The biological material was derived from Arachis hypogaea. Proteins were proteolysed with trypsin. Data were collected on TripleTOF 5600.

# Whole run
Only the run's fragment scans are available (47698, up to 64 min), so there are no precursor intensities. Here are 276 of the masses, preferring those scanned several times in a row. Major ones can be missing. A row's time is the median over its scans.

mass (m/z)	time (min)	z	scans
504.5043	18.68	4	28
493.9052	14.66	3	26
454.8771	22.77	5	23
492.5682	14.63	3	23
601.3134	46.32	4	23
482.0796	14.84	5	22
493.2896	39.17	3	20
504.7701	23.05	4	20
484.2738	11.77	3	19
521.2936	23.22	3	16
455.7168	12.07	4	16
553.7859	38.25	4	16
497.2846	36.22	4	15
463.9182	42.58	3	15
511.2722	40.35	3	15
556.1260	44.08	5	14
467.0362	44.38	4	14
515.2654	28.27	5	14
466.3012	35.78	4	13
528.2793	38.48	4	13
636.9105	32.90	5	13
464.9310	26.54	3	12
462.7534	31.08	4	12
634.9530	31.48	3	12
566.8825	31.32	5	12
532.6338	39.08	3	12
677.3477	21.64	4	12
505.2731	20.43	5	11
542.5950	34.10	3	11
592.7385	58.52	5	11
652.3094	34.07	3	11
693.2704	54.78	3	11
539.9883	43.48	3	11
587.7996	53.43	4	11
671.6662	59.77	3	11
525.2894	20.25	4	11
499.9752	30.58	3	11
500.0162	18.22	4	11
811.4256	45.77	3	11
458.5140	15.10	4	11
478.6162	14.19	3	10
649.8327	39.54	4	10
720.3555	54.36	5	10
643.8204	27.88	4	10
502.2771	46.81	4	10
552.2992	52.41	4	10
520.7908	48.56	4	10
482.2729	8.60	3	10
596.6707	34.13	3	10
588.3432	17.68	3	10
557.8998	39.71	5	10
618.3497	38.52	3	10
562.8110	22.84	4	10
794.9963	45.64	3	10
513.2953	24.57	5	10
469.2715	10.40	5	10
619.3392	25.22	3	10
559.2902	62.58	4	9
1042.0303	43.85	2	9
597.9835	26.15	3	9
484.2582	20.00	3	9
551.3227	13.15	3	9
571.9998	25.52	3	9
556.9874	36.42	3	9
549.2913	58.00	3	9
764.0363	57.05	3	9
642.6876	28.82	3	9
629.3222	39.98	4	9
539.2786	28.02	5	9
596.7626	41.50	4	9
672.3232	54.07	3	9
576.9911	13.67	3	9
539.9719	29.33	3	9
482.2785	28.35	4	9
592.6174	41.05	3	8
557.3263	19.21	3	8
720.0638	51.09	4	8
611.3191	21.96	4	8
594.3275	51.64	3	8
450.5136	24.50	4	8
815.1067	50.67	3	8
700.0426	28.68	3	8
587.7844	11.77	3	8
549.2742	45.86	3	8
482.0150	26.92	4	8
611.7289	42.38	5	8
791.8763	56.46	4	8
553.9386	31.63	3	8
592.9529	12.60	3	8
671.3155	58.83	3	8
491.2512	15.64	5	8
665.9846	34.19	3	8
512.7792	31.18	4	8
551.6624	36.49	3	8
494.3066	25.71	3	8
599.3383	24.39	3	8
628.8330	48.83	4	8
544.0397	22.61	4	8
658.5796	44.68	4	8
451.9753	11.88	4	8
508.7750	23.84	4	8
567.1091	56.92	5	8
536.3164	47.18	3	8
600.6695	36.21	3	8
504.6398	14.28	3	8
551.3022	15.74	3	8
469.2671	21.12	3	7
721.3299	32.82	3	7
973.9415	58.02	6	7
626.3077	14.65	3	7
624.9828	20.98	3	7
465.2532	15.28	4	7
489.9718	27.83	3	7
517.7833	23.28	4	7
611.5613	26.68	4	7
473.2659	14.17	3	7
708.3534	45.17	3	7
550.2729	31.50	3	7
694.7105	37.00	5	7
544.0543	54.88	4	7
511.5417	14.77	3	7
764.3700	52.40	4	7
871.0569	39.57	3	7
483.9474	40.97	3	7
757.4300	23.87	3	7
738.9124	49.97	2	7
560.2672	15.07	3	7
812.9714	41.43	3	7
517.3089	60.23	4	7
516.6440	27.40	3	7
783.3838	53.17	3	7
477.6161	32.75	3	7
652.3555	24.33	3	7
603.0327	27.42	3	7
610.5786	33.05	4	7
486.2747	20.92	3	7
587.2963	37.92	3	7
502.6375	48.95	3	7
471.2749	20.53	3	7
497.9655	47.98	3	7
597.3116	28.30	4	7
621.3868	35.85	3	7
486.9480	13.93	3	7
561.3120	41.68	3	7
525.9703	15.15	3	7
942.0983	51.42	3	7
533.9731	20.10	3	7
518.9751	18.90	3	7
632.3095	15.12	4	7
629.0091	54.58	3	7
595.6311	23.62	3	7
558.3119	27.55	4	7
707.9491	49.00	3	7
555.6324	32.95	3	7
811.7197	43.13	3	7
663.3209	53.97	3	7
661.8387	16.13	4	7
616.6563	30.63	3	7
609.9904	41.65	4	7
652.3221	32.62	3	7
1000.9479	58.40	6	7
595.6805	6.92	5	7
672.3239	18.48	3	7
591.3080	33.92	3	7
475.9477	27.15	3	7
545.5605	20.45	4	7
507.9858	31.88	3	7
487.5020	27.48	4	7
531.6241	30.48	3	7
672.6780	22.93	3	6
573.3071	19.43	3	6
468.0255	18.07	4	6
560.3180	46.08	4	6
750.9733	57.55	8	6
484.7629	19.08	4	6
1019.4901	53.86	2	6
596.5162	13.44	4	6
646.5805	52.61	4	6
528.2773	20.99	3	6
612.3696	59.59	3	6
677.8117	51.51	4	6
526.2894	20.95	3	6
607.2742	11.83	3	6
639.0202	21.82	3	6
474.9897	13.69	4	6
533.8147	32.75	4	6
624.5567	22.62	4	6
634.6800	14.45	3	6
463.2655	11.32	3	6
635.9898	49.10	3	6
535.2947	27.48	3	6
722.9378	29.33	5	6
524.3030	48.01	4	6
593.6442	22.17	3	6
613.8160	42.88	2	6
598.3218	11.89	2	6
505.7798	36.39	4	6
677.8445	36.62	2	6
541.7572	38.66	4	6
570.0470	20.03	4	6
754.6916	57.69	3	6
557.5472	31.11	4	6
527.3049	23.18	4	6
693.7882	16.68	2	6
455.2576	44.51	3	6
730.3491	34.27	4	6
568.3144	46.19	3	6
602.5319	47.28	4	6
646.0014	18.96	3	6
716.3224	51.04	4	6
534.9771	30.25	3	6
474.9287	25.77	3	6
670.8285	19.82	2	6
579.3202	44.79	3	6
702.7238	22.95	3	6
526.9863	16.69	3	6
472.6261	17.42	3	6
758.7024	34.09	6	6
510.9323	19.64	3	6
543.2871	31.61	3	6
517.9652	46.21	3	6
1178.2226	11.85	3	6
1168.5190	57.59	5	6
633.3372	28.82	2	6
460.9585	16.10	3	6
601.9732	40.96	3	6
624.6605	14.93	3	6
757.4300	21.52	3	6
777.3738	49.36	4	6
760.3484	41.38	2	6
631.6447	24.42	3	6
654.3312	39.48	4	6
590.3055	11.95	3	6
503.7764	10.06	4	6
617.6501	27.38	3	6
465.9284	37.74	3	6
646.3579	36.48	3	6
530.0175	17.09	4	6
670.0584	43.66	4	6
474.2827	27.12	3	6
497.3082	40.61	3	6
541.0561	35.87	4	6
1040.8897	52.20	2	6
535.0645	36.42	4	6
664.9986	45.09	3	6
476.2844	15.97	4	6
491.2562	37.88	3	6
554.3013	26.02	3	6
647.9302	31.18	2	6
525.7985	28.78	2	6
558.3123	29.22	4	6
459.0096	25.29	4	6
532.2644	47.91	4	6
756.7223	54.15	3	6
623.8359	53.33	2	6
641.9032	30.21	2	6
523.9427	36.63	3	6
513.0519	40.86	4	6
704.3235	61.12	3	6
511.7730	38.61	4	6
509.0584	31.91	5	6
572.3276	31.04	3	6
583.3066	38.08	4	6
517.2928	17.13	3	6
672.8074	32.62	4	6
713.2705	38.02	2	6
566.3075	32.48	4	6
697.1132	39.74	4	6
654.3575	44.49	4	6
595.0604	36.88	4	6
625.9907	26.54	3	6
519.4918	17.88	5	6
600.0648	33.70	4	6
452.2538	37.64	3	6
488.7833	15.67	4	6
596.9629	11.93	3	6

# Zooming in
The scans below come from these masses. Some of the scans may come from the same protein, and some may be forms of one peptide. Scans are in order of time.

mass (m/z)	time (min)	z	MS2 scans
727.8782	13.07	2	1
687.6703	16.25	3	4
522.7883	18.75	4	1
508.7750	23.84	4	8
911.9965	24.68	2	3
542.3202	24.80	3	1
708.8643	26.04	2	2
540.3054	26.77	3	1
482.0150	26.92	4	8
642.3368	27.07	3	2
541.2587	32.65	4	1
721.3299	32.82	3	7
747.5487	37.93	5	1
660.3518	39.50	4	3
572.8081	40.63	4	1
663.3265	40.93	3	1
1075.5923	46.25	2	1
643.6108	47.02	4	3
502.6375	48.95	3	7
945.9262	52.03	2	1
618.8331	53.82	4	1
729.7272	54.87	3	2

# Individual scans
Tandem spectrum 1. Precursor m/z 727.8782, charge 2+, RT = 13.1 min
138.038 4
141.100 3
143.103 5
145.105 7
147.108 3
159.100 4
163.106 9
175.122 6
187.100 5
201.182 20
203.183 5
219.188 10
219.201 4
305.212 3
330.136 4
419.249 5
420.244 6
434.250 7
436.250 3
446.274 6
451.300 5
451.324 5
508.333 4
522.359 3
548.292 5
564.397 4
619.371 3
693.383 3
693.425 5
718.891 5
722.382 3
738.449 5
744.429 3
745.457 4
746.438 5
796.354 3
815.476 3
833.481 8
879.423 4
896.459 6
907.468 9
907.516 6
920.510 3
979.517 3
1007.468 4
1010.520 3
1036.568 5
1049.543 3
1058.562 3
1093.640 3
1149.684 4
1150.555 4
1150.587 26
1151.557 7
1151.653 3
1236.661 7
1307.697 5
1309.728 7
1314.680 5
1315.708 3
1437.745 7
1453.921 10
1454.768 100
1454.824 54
Peptide: (+304.21)-NEYGQIIGTR
Conf.: 0.90
Next best: n/a
From: Chlorophyll a-b binding protein, chloroplastic (Ahy_A10g049736, A0A444X279)
Peak labels: {"175.122": "y1", "305.212": "intact tag", "419.249": "b1", "446.274": "y4", "548.292": "b2", "693.383": "b3-H2O", "718.891": "p-H2O²⁺", "744.429": "y7", "879.423": "b5-NH3", "896.459": "b5", "907.516": "y8", "1036.568": "y9"}

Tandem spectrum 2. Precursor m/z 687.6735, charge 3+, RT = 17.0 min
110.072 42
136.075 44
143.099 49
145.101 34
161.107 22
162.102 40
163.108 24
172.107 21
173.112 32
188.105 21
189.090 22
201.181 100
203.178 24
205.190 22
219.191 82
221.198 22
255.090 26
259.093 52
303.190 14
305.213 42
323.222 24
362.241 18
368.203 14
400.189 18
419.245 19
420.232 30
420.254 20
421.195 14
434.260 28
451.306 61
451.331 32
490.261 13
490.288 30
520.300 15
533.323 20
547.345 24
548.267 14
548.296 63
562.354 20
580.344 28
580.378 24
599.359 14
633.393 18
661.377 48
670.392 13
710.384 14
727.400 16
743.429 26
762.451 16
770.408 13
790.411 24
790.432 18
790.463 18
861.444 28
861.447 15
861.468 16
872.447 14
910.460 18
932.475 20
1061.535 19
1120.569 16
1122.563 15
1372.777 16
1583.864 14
Peptide: (+304.21)-N(+0.98)QIEAAEQEYEK(+304.21)
Conf.: 0.85
Next best: (+304.21)-NQ(+0.98)IEAAEQEYEK(+304.21) 0.15
From: RuBisCO large subunit-binding protein subunit beta (Ahy_A07g036958, A0A445CHG7)
Peak labels (first sequence): {"136.075": "immonium Y", "305.213": "intact tag", "420.232": "b1", "451.306": "y1", "520.300": "a2", "548.296": "b2", "562.354": "y2-H2O", "580.344": "y2", "633.393": "a3", "661.377": "b3", "743.429": "y3", "790.432": "b4", "861.468": "b5", "872.447": "y4", "932.475": "b6", "1061.535": "b7"}

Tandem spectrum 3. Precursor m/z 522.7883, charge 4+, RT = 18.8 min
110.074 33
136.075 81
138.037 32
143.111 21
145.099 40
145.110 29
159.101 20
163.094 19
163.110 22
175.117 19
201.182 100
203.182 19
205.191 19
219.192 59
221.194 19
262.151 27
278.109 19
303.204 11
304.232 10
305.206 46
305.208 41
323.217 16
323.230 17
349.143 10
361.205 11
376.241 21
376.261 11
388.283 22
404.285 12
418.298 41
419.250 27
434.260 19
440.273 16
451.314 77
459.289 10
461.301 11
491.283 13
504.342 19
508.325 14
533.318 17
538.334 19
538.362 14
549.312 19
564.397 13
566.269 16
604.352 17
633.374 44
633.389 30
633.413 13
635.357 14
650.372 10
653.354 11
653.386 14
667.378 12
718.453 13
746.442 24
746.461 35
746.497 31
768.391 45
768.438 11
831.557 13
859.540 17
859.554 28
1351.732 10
Peptide: K(+304.21)AEILYNAIDDSK(+304.21)
Conf.: 0.95
Next best: n/a
From: Phosphoserine aminotransferase (Ahy_Scaffold1g107191, A0A444WUY4)
Peak labels: {"136.075": "immonium Y", "305.208": "intact tag", "451.314": "y1", "504.342": "b2", "538.362": "y2", "604.352": "b8²⁺", "633.389": "b3", "635.357": "y3-H2O", "653.386": "y3", "746.461": "b4", "768.391": "y4", "831.557": "a5", "859.554": "b5"}

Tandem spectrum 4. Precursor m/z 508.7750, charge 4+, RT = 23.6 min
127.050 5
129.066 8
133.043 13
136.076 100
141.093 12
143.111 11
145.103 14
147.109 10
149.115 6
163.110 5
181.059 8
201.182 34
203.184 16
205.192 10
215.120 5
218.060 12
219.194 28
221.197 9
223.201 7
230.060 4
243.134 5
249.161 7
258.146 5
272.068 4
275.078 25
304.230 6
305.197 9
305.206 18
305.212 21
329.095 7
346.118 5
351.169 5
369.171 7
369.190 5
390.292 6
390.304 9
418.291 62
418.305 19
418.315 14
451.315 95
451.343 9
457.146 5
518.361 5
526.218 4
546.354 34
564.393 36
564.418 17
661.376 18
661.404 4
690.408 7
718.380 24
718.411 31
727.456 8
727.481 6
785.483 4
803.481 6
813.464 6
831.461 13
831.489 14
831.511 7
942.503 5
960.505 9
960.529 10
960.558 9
Peptide: (+304.21)-LQN(+0.98)GLEC(+57.02)GGAYLK(+304.21)
Conf.: 0.98
Next best: n/a
From: Calnexin homolog (Ahy_A03g012339, A0A445DT61)
Peak labels: {"129.066": "internal GA", "133.043": "immonium C(cam)", "136.076": "immonium Y", "218.060": "internal C(+57.02)G", "243.134": "internal LE", "275.078": "internal C(+57.02)GG", "305.212": "intact tag", "346.118": "internal C(+57.02)GGA", "390.304": "a1", "418.291": "b1", "451.315": "y1", "518.361": "a2", "546.354": "b2", "564.393": "y2", "661.376": "b3", "690.408": "a4", "718.411": "b4", "727.456": "y3", "803.481": "a5", "813.464": "b5-H2O", "831.489": "b5", "942.503": "b6-H2O", "960.529": "b6"}

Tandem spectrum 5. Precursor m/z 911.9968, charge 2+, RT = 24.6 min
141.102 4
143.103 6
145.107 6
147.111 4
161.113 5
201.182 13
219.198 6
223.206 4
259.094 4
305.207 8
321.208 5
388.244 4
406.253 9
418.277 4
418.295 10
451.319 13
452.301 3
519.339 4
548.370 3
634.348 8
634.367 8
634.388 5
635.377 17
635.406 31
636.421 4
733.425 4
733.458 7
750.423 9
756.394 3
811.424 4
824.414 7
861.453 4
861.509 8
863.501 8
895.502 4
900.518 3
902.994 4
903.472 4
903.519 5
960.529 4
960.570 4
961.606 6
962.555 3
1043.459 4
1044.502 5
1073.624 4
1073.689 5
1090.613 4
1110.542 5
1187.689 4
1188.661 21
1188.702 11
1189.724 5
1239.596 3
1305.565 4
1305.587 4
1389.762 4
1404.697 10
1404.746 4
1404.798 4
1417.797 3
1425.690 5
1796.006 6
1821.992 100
Peptide: no peptide assigned

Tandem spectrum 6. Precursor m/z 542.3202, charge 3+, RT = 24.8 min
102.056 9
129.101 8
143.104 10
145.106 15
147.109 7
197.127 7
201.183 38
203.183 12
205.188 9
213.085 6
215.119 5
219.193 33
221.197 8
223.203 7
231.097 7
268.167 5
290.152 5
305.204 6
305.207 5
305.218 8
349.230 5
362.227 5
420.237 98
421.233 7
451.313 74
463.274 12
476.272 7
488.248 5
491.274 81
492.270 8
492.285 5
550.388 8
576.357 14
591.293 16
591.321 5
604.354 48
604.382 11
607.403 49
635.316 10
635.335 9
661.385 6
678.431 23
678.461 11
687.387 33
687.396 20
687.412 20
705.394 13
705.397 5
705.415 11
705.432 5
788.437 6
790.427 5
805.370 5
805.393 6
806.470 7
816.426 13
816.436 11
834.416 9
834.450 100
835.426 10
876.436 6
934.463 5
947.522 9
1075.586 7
Peptide: (+304.21)-DALTEIAGVK(+304.21)
Conf.: 0.99
Next best: n/a
From: Enoyl reductase (ER) domain-containing protein (Ahy_B03g067317, A0A445A6F4)
Peak labels: {"102.056": "immonium E", "213.085": "internal TE-H2O", "231.097": "internal TE", "305.207": "intact tag", "420.237": "b1", "421.233": "b1 13C", "451.313": "y1", "463.274": "a2", "491.274": "b2", "492.270": "b2 13C", "492.285": "b2 13C", "550.388": "y2", "576.357": "a3", "604.354": "b3", "607.403": "y3", "678.431": "y4", "687.396": "b4-H2O", "705.415": "b4", "816.436": "b5-H2O", "834.450": "b5", "947.522": "b6", "1075.586": "b8"}
Probably co-isolated: (+304.21)-GNDVDAIFNQAR, charge 3, m/z 541.94; its peaks: b2 476.272, y4 488.248, b3 591.293, y5 635.316, b5 805.393, b6 876.436, y8 934.463

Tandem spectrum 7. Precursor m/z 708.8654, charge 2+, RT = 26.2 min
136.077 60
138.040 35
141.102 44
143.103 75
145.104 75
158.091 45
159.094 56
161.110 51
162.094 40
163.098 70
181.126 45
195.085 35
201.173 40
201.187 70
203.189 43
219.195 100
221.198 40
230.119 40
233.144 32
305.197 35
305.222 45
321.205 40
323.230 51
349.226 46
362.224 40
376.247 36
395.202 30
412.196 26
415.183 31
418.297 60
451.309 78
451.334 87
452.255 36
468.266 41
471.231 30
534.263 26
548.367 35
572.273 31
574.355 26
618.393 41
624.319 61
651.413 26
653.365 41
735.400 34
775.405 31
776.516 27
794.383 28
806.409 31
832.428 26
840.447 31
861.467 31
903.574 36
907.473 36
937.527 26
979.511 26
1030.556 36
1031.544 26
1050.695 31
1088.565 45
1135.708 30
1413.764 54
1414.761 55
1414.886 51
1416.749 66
Peptide: no confident match

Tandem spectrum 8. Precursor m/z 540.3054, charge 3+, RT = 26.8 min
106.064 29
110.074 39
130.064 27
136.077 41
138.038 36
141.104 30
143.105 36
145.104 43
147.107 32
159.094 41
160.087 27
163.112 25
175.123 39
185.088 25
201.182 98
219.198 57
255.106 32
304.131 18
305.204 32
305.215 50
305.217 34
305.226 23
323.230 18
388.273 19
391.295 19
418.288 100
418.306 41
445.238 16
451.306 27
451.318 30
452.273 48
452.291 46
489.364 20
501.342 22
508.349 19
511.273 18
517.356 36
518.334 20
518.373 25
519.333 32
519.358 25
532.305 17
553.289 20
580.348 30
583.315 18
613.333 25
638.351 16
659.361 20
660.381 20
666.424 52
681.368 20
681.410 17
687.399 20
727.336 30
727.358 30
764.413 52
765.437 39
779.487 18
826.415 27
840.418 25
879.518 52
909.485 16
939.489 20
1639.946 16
Peptide: (+304.21)-TLFLLDTAHQR
Conf.: 0.90
Next best: n/a
From: Exportin-4 (Ahy_A06g027569, A0A445CP27)
Peak labels: {"175.123": "y1", "305.215": "intact tag", "501.342": "b2-H2O", "511.273": "y4", "519.333": "b2", "666.424": "b3", "727.358": "y6", "779.487": "b4", "840.418": "y7"}

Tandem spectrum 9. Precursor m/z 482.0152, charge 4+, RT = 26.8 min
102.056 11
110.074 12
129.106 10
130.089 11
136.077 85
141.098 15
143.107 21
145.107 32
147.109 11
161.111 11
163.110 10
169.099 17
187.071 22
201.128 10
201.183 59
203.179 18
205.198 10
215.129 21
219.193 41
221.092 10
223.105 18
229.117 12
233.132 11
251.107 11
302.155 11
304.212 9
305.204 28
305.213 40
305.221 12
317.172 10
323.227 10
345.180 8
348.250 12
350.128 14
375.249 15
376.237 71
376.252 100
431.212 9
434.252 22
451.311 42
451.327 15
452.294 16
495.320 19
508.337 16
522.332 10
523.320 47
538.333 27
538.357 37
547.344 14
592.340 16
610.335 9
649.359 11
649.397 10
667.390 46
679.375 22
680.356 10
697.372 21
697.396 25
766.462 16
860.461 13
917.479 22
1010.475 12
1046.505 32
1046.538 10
Peptide: (+304.21)-AFSSYGEIVESK(+304.21)
Conf.: 0.99
Next best: n/a
From: RRM domain-containing protein (Ahy_A07g035558, A0A445CE24)
Peak labels: {"102.056": "immonium E", "136.077": "immonium Y", "187.071": "internal GE", "201.128": "internal VE-CO", "221.092": "internal YG", "223.105": "internal SY-CO", "229.117": "internal VE", "251.107": "internal SY", "305.213": "intact tag", "348.250": "a1", "376.252": "b1", "451.311": "y1", "495.320": "a2", "523.320": "b2", "538.357": "y2", "592.340": "b3-H2O", "610.335": "b3", "649.359": "y9-H2O²⁺", "649.397": "y3-H2O", "667.390": "y3", "679.375": "b4-H2O", "697.372": "b4", "766.462": "y4", "860.461": "b5", "917.479": "b6", "1046.505": "b7"}

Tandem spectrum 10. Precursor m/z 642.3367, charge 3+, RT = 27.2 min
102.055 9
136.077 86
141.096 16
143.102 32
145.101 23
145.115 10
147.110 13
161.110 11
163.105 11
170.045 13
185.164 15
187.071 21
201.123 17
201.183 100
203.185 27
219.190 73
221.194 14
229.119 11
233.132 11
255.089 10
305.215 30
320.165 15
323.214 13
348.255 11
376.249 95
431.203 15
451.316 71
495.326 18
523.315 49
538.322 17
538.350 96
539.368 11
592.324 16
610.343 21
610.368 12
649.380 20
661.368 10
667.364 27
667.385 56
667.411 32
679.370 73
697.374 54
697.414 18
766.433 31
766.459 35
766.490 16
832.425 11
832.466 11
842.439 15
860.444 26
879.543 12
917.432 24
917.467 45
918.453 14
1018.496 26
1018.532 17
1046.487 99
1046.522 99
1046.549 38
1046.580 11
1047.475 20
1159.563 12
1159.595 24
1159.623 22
Same neutral mass as scan 9, in a different charge state and at about the same time. Recurring here: that scan's b4, b5, b6, b7, y1, y2, y3 and y4.
Peptide: (+304.21)-AFSSYGEIVESK(+304.21)
Conf.: 0.99
Next best: n/a
From: RRM domain-containing protein (Ahy_A07g035558, A0A445CE24)
Peak labels: {"102.055": "immonium E", "136.077": "immonium Y", "187.071": "internal GE", "201.123": "internal VE-CO", "229.119": "internal VE", "305.215": "intact tag", "348.255": "a1", "376.249": "b1", "451.316": "y1", "495.326": "a2", "523.315": "b2", "538.350": "y2", "610.343": "b3", "649.380": "y3-H2O", "667.385": "y3", "679.370": "b4-H2O", "697.374": "b4", "766.459": "y4", "842.439": "b5-H2O", "860.444": "b5", "879.543": "y5", "917.467": "b6", "1046.522": "b7", "1159.595": "b8"}

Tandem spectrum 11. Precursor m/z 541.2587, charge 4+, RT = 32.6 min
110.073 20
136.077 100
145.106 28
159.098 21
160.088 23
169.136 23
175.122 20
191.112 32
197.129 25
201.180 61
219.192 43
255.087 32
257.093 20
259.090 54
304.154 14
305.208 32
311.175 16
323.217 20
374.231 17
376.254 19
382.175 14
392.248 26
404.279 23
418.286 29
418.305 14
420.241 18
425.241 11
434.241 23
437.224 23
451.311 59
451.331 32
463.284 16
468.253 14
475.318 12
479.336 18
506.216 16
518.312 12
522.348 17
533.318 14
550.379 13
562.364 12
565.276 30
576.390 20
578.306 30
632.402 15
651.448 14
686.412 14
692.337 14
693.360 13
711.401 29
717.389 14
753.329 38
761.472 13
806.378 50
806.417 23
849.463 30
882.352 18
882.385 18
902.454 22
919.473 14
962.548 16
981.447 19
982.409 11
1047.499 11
Peptide: (+304.21)-SADNNLYVVEGMQFDR
Conf.: 0.99
Next best: n/a
From: a variant or close relative of RuBisCO large subunit-binding protein subunit beta (Ahy_A07g036958, A0A445CHG7)
Peak labels: {"136.077": "immonium Y", "175.122": "y1", "305.208": "intact tag", "392.248": "b1", "437.224": "y3", "463.284": "b2", "565.276": "y4", "578.306": "b3", "692.337": "b4", "753.329": "y6", "806.378": "b5", "882.385": "y7", "902.454": "b6-NH3", "919.473": "b6", "981.447": "y8"}

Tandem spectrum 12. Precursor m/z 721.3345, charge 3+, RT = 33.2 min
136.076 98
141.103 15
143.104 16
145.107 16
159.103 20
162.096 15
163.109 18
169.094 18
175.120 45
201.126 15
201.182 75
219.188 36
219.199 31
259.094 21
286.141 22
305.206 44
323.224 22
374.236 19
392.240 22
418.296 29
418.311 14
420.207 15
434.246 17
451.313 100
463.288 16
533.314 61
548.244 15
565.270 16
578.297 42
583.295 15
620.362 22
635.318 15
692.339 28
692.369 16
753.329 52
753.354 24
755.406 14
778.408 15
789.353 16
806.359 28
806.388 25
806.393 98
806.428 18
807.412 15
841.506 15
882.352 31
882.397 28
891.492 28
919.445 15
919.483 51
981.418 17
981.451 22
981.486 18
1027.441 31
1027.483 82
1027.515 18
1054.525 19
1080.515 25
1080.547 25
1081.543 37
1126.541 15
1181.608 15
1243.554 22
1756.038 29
Same neutral mass as scan 11, at another charge. The peaks in common include that scan's b4, b5, b6, y1, y4, y6, y7 and y8.
Peptide: (+304.21)-SADNNLYVVEGMQFDR
Conf.: 0.99
Next best: n/a
From: a variant or close relative of RuBisCO large subunit-binding protein subunit beta (Ahy_A07g036958, A0A445CHG7)
Peak labels: {"136.076": "immonium Y", "175.120": "y1", "286.141": "internal VEG", "392.240": "b1", "463.288": "b2", "548.244": "y4-NH3", "565.270": "y4", "578.297": "b3", "692.339": "b4", "753.329": "y6", "778.408": "a5", "789.353": "b5-NH3", "806.393": "b5", "882.397": "y7", "891.492": "a6", "919.483": "b6", "981.451": "y8", "1080.515": "y9", "1181.608": "b8", "1243.554": "y10"}

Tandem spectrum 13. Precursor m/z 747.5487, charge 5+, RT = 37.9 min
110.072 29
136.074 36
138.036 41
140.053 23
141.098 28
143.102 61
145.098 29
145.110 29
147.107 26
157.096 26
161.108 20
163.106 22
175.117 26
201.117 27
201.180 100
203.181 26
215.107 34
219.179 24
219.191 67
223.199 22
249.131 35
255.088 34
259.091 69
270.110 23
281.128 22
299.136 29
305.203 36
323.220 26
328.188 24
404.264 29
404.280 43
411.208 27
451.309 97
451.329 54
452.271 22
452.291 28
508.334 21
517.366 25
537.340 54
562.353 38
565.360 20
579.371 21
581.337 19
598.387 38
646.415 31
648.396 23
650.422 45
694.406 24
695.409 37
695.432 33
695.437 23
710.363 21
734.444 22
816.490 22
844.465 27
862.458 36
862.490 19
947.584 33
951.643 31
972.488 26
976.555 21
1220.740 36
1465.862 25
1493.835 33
Peptide: none found

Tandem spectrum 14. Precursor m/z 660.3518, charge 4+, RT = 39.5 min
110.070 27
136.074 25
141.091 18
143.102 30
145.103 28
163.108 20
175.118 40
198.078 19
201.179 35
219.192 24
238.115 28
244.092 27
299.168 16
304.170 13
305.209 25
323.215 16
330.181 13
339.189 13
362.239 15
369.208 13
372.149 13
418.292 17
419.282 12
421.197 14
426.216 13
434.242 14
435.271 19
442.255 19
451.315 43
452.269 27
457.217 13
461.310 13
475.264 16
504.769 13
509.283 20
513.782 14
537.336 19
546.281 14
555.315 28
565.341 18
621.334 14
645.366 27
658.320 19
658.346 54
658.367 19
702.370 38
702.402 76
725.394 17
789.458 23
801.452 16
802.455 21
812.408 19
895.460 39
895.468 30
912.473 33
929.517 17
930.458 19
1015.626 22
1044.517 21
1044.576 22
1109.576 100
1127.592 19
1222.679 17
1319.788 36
Peptide: (+304.21)-HTDPGTITLLLQDQVGGLQATR
Conf.: 0.99
Next best: n/a
From: Naringenin,2-oxoglutarate 3-dioxygenase (Ahy_A01g003995, A0A445EUG6)
Peak labels: {"110.070": "immonium H", "175.118": "y1", "244.092": "internal QD", "299.168": "internal GLQ", "305.209": "intact tag", "330.181": "y3-NH3", "369.208": "b4-H2O²⁺", "372.149": "internal QDQ", "442.255": "b1", "475.264": "y4", "504.769": "b7-H2O²⁺", "513.782": "b7²⁺", "555.315": "b8-H2O²⁺", "645.366": "y6", "658.346": "b3", "702.402": "y7", "789.458": "b12-NH3²⁺", "801.452": "y8", "812.408": "b5", "895.460": "b6-H2O", "912.473": "y9-NH3", "929.517": "y9", "1044.517": "y10", "1109.576": "b8-H2O", "1127.592": "b8", "1222.679": "b9-H2O"}

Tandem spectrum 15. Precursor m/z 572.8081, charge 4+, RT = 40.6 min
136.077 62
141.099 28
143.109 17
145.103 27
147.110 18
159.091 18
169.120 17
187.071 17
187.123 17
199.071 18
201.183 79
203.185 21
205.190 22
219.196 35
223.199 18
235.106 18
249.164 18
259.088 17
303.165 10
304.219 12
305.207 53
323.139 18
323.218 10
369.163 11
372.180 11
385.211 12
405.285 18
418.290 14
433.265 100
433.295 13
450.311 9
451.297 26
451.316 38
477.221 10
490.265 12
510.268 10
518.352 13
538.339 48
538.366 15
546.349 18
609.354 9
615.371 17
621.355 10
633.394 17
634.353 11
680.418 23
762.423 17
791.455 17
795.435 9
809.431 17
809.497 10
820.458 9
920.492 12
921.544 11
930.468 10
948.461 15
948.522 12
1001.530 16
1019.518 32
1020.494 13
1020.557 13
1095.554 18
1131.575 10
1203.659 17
Peptide: (+304.21)-QLSEGEAIAYIEAASK(+304.21)
Conf.: 0.99
Next best: n/a
From: histone deacetylase (Ahy_A01g000209, A0A445EJK7)
Peak labels: {"136.077": "immonium Y", "187.071": "internal EG", "235.106": "internal AY", "305.207": "y3²⁺", "385.211": "internal EAIA", "405.285": "a1", "433.265": "b1", "451.316": "y1", "518.352": "a2", "538.339": "y2", "546.349": "b2", "615.371": "b3-H2O", "633.394": "b3", "680.418": "y4", "762.423": "b4", "791.455": "y5-H2O", "809.497": "y5", "920.492": "a6", "930.468": "b6-H2O", "948.522": "b6", "1001.530": "b7-H2O", "1019.518": "b7", "1203.659": "b9"}

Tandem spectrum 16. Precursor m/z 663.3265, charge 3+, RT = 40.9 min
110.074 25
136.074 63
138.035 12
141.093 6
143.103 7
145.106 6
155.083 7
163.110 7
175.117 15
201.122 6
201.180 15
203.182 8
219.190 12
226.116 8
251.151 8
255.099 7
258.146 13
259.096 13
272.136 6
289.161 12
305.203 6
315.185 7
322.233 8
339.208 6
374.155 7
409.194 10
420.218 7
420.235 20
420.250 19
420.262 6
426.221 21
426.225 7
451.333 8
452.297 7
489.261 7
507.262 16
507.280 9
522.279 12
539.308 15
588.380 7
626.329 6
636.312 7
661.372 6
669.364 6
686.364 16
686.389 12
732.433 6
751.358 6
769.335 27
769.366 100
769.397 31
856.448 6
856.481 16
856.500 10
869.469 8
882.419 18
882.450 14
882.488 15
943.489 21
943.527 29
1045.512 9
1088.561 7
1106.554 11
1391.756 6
Peptide: (+304.21)-DSFDLYSGLFLHNR
Conf.: 0.99
Next best: n/a
From: Prephenate/arogenate dehydrogenase domain-containing protein (Ahy_B07g088092, A0A444YDR3)
Peak labels: {"110.074": "immonium H", "136.074": "immonium Y", "175.117": "y1", "251.151": "internal LH", "258.146": "internal SGL", "272.136": "y2-NH3", "289.161": "y2", "409.194": "y3-NH3", "420.235": "b1", "426.221": "y3", "489.261": "b2-H2O", "507.280": "b2", "522.279": "y4-NH3", "539.308": "y4", "626.329": "a3", "636.312": "b3-H2O", "669.364": "y5-NH3", "686.364": "y5", "751.358": "b4-H2O", "769.366": "b4", "856.481": "y7", "882.450": "b5", "943.527": "y8", "1045.512": "b6", "1088.561": "y9-H2O", "1106.554": "y9"}

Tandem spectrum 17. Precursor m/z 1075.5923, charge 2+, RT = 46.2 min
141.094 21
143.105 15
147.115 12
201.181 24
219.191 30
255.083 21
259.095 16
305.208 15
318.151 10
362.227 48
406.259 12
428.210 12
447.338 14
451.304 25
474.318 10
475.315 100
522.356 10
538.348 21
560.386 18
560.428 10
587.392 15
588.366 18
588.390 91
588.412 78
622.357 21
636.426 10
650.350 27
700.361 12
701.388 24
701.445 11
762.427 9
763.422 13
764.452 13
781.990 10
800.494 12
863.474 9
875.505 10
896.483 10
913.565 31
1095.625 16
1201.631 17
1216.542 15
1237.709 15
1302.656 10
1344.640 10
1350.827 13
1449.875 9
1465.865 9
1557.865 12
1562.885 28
Peptide: unknown

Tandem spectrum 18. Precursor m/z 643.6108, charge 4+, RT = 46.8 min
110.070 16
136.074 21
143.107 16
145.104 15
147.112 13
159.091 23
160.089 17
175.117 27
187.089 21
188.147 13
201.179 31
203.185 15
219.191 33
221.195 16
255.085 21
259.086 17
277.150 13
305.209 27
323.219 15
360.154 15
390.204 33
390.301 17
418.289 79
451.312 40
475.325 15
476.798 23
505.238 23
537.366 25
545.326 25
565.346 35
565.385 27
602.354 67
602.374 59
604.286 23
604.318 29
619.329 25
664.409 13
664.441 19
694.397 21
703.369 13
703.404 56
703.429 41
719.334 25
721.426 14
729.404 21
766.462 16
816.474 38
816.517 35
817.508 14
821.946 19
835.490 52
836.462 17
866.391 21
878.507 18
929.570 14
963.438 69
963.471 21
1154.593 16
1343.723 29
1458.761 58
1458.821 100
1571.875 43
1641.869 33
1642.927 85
Peptide: (+304.21)-K(+304.21)SQYLDDIAILTGGTVIR
Conf.: 0.99
Next best: n/a
From: RuBisCO large subunit-binding protein subunit beta (Ahy_A07g036958, A0A445CHG7)
Peak labels: {"136.074": "immonium Y", "175.117": "y1", "305.209": "intact tag", "476.798": "b3²⁺", "545.326": "y5", "602.354": "y6", "703.404": "y7", "816.474": "y8", "821.946": "b9²⁺", "878.507": "b10²⁺", "929.570": "y9", "1343.723": "y13", "1458.821": "b7", "1571.875": "b8", "1642.927": "b9"}

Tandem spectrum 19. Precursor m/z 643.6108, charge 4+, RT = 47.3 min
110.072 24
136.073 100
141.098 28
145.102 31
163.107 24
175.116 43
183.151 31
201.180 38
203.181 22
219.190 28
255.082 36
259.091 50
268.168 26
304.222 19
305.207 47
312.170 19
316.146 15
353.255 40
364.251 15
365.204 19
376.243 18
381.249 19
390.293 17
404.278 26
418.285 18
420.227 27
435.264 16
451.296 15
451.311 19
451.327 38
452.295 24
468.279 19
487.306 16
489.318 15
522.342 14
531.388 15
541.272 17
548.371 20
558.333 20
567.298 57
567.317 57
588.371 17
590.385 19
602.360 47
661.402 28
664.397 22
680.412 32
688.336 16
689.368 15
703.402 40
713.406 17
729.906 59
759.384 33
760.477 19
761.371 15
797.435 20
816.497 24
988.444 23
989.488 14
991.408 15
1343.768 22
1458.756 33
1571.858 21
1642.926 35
The same precursor as scan 18. Recurring here: that scan's b8, b9, y1, y6 and y7.
Peptide: (+304.21)-K(+304.21)SQYLDDIAILTGGTVIR
Conf.: 0.99
Next best: n/a
From: RuBisCO large subunit-binding protein subunit beta (Ahy_A07g036958, A0A445CHG7)
Peak labels: {"136.073": "immonium Y", "175.116": "y1", "305.207": "intact tag", "404.278": "b2-NH3²⁺", "468.279": "b3-NH3²⁺", "558.333": "b4²⁺", "602.360": "y6", "703.402": "y7", "729.906": "b7²⁺", "816.497": "y8", "1343.768": "b6", "1458.756": "b7", "1571.858": "b8", "1642.926": "b9"}

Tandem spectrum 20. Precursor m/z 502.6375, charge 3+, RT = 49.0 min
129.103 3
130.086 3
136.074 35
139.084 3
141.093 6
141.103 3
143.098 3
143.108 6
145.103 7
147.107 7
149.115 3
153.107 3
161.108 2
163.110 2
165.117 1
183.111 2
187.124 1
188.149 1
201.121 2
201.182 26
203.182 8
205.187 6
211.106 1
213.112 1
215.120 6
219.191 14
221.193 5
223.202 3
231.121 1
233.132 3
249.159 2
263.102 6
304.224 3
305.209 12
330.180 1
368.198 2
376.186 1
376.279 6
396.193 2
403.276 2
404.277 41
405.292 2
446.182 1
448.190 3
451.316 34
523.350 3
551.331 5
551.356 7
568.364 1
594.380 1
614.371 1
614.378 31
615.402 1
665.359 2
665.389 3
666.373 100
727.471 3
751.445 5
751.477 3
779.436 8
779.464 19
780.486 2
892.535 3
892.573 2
Peptide: (+304.21)-VFDLLYK(+304.21)
Conf.: 0.99
Next best: n/a
From: Calnexin homolog (Ahy_A03g012339, A0A445DT61)
Peak labels: {"136.074": "immonium Y", "263.102": "internal FD", "305.209": "intact tag", "376.186": "internal FDL", "376.279": "a1", "404.277": "b1", "451.316": "y1", "523.350": "a2", "551.356": "b2", "614.378": "y2", "666.373": "b3", "727.471": "y3", "779.464": "b4", "892.535": "b5"}

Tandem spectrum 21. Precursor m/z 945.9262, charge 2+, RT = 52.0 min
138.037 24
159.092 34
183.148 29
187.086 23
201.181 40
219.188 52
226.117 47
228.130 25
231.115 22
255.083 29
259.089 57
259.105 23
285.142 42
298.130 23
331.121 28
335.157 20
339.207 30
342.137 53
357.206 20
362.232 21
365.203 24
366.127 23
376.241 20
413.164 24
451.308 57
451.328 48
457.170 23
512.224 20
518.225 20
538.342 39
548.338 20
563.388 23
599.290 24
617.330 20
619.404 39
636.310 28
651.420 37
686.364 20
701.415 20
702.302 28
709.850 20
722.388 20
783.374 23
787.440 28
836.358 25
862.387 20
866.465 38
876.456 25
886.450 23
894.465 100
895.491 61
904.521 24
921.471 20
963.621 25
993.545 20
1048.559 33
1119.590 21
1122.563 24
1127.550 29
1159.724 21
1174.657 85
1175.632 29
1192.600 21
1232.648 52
Peptide: no reliable match

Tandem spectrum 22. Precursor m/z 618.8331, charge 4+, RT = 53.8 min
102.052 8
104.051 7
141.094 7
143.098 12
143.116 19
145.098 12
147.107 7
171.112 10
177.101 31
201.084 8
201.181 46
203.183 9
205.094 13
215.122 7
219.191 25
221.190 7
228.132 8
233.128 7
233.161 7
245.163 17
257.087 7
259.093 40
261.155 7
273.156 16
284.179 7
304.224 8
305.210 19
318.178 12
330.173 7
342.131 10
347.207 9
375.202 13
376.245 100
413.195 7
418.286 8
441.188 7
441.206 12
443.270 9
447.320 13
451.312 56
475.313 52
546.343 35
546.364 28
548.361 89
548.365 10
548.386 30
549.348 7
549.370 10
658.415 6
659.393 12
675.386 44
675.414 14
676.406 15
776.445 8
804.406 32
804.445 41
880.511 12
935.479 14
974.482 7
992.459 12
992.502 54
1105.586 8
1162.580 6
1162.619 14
Peptide: (+304.21)-AVAEEMGIGFLGIGFQPK(+304.21)
Conf.: 0.99
Next best: n/a
From: Glutamate--cysteine ligase, chloroplastic (Ahy_A03g012574, A0A445DTW0)
Peak labels: {"102.052": "immonium E", "104.051": "immonium M", "143.116": "internal VA-CO", "171.112": "internal VA", "177.101": "internal GF-CO", "201.084": "internal AE", "205.094": "internal GF", "228.132": "internal GIG", "233.161": "internal FL-CO", "259.093": "internal EE", "261.155": "internal FL", "305.210": "intact tag", "318.178": "internal IGF", "375.202": "internal GIGF", "376.245": "b1", "447.320": "a2", "451.312": "y1", "475.313": "b2", "546.364": "b3", "548.365": "y2", "658.415": "y3-H2O", "659.393": "y3-NH3", "675.386": "b4", "676.406": "y3", "776.445": "a5", "804.445": "b5", "880.511": "y5", "935.479": "b6", "974.482": "b7-H2O", "992.502": "b7", "1105.586": "b8", "1162.619": "b9"}

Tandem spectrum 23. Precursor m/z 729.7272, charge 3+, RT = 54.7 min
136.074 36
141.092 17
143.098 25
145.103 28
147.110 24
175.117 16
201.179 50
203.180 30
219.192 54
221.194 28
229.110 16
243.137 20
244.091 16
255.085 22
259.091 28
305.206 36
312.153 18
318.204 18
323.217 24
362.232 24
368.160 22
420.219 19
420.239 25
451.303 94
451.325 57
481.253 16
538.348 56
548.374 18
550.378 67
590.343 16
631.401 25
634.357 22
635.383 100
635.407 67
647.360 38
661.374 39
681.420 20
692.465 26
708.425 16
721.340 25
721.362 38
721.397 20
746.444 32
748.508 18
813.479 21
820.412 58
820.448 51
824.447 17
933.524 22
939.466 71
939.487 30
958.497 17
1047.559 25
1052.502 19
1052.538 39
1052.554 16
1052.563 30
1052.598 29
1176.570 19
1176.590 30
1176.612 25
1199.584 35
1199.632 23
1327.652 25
Peptide: (+304.21)-DTAEVINELESMVK(+304.21) with an M+1 precursor
Conf.: 0.99
Next best: n/a
From: Methyltransferase PMT26 (Ahy_A03g012177, A0A445DSQ3)
Peak labels: {"420.239": "b1", "451.325": "y1", "550.378": "y2", "681.420": "y3", "721.362": "b4", "820.448": "b5", "824.447": "y12-H2O²⁺", "933.524": "b6", "1047.559": "b7", "1176.612": "b8"}

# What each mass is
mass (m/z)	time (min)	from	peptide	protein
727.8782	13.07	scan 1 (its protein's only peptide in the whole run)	(+304.21)-NEYGQIIGTR	Chlorophyll a-b binding protein, chloroplastic (A0A444X279) (rests on one peptide)
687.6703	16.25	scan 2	(+304.21)-N(+0.98)QIEAAEQEYEK(+304.21) (site uncertain)	RuBisCO large subunit-binding protein subunit beta (A0A445CHG7)
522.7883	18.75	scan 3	K(+304.21)AEILYNAIDDSK(+304.21)	Phosphoserine aminotransferase (A0A444WUY4)
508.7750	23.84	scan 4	(+304.21)-LQN(+0.98)GLEC(+57.02)GGAYLK(+304.21)	Calnexin homolog (A0A445DT61)
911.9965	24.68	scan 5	unknown	-
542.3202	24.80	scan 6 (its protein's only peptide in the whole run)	(+304.21)-DALTEIAGVK(+304.21)	Enoyl reductase (ER) domain-containing protein (A0A445A6F4) (rests on one peptide)
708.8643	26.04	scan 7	unknown	-
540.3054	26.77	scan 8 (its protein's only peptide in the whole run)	(+304.21)-TLFLLDTAHQR	Exportin-4 (A0A445CP27) (rests on one peptide)
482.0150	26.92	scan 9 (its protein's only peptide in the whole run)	(+304.21)-AFSSYGEIVESK(+304.21)	RRM domain-containing protein (A0A445CE24) (rests on one peptide)
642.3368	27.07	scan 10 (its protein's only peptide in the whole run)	(+304.21)-AFSSYGEIVESK(+304.21)	RRM domain-containing protein (A0A445CE24) (rests on one peptide)
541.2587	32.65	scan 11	(+304.21)-SADNNLYVVEGMQFDR	a variant or close relative of RuBisCO large subunit-binding protein subunit beta (A0A445CHG7)
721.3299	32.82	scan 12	(+304.21)-SADNNLYVVEGMQFDR	a variant or close relative of RuBisCO large subunit-binding protein subunit beta (A0A445CHG7)
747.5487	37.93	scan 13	unknown	-
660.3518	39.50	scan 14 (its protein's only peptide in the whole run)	(+304.21)-HTDPGTITLLLQDQVGGLQATR	Naringenin,2-oxoglutarate 3-dioxygenase (A0A445EUG6) (rests on one peptide)
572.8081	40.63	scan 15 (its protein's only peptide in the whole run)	(+304.21)-QLSEGEAIAYIEAASK(+304.21)	histone deacetylase (A0A445EJK7) (rests on one peptide)
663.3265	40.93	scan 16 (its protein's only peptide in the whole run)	(+304.21)-DSFDLYSGLFLHNR	Prephenate/arogenate dehydrogenase domain-containing protein (A0A444YDR3) (rests on one peptide)
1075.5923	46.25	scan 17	unknown	-
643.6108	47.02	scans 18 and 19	(+304.21)-K(+304.21)SQYLDDIAILTGGTVIR	RuBisCO large subunit-binding protein subunit beta (A0A445CHG7)
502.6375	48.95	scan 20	(+304.21)-VFDLLYK(+304.21)	Calnexin homolog (A0A445DT61)
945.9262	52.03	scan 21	unknown	-
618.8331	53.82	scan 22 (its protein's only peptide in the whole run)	(+304.21)-AVAEEMGIGFLGIGFQPK(+304.21)	Glutamate--cysteine ligase, chloroplastic (A0A445DTW0) (rests on one peptide)
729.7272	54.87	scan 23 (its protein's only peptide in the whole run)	(+304.21)-DTAEVINELESMVK(+304.21) with an M+1 precursor	Methyltransferase PMT26 (A0A445DSQ3) (rests on one peptide)

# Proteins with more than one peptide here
- Scans 2, 11, 12, 18 and 19: 3 peptides of RuBisCO large subunit-binding protein subunit beta (Ahy_A07g036958, A0A445CHG7) or of its close relatives.
- Scans 4 and 20: 2 peptides of Calnexin homolog (Ahy_A03g012339, A0A445DT61). These scans cover residues 108-120 and 438-444 of its 542 residues.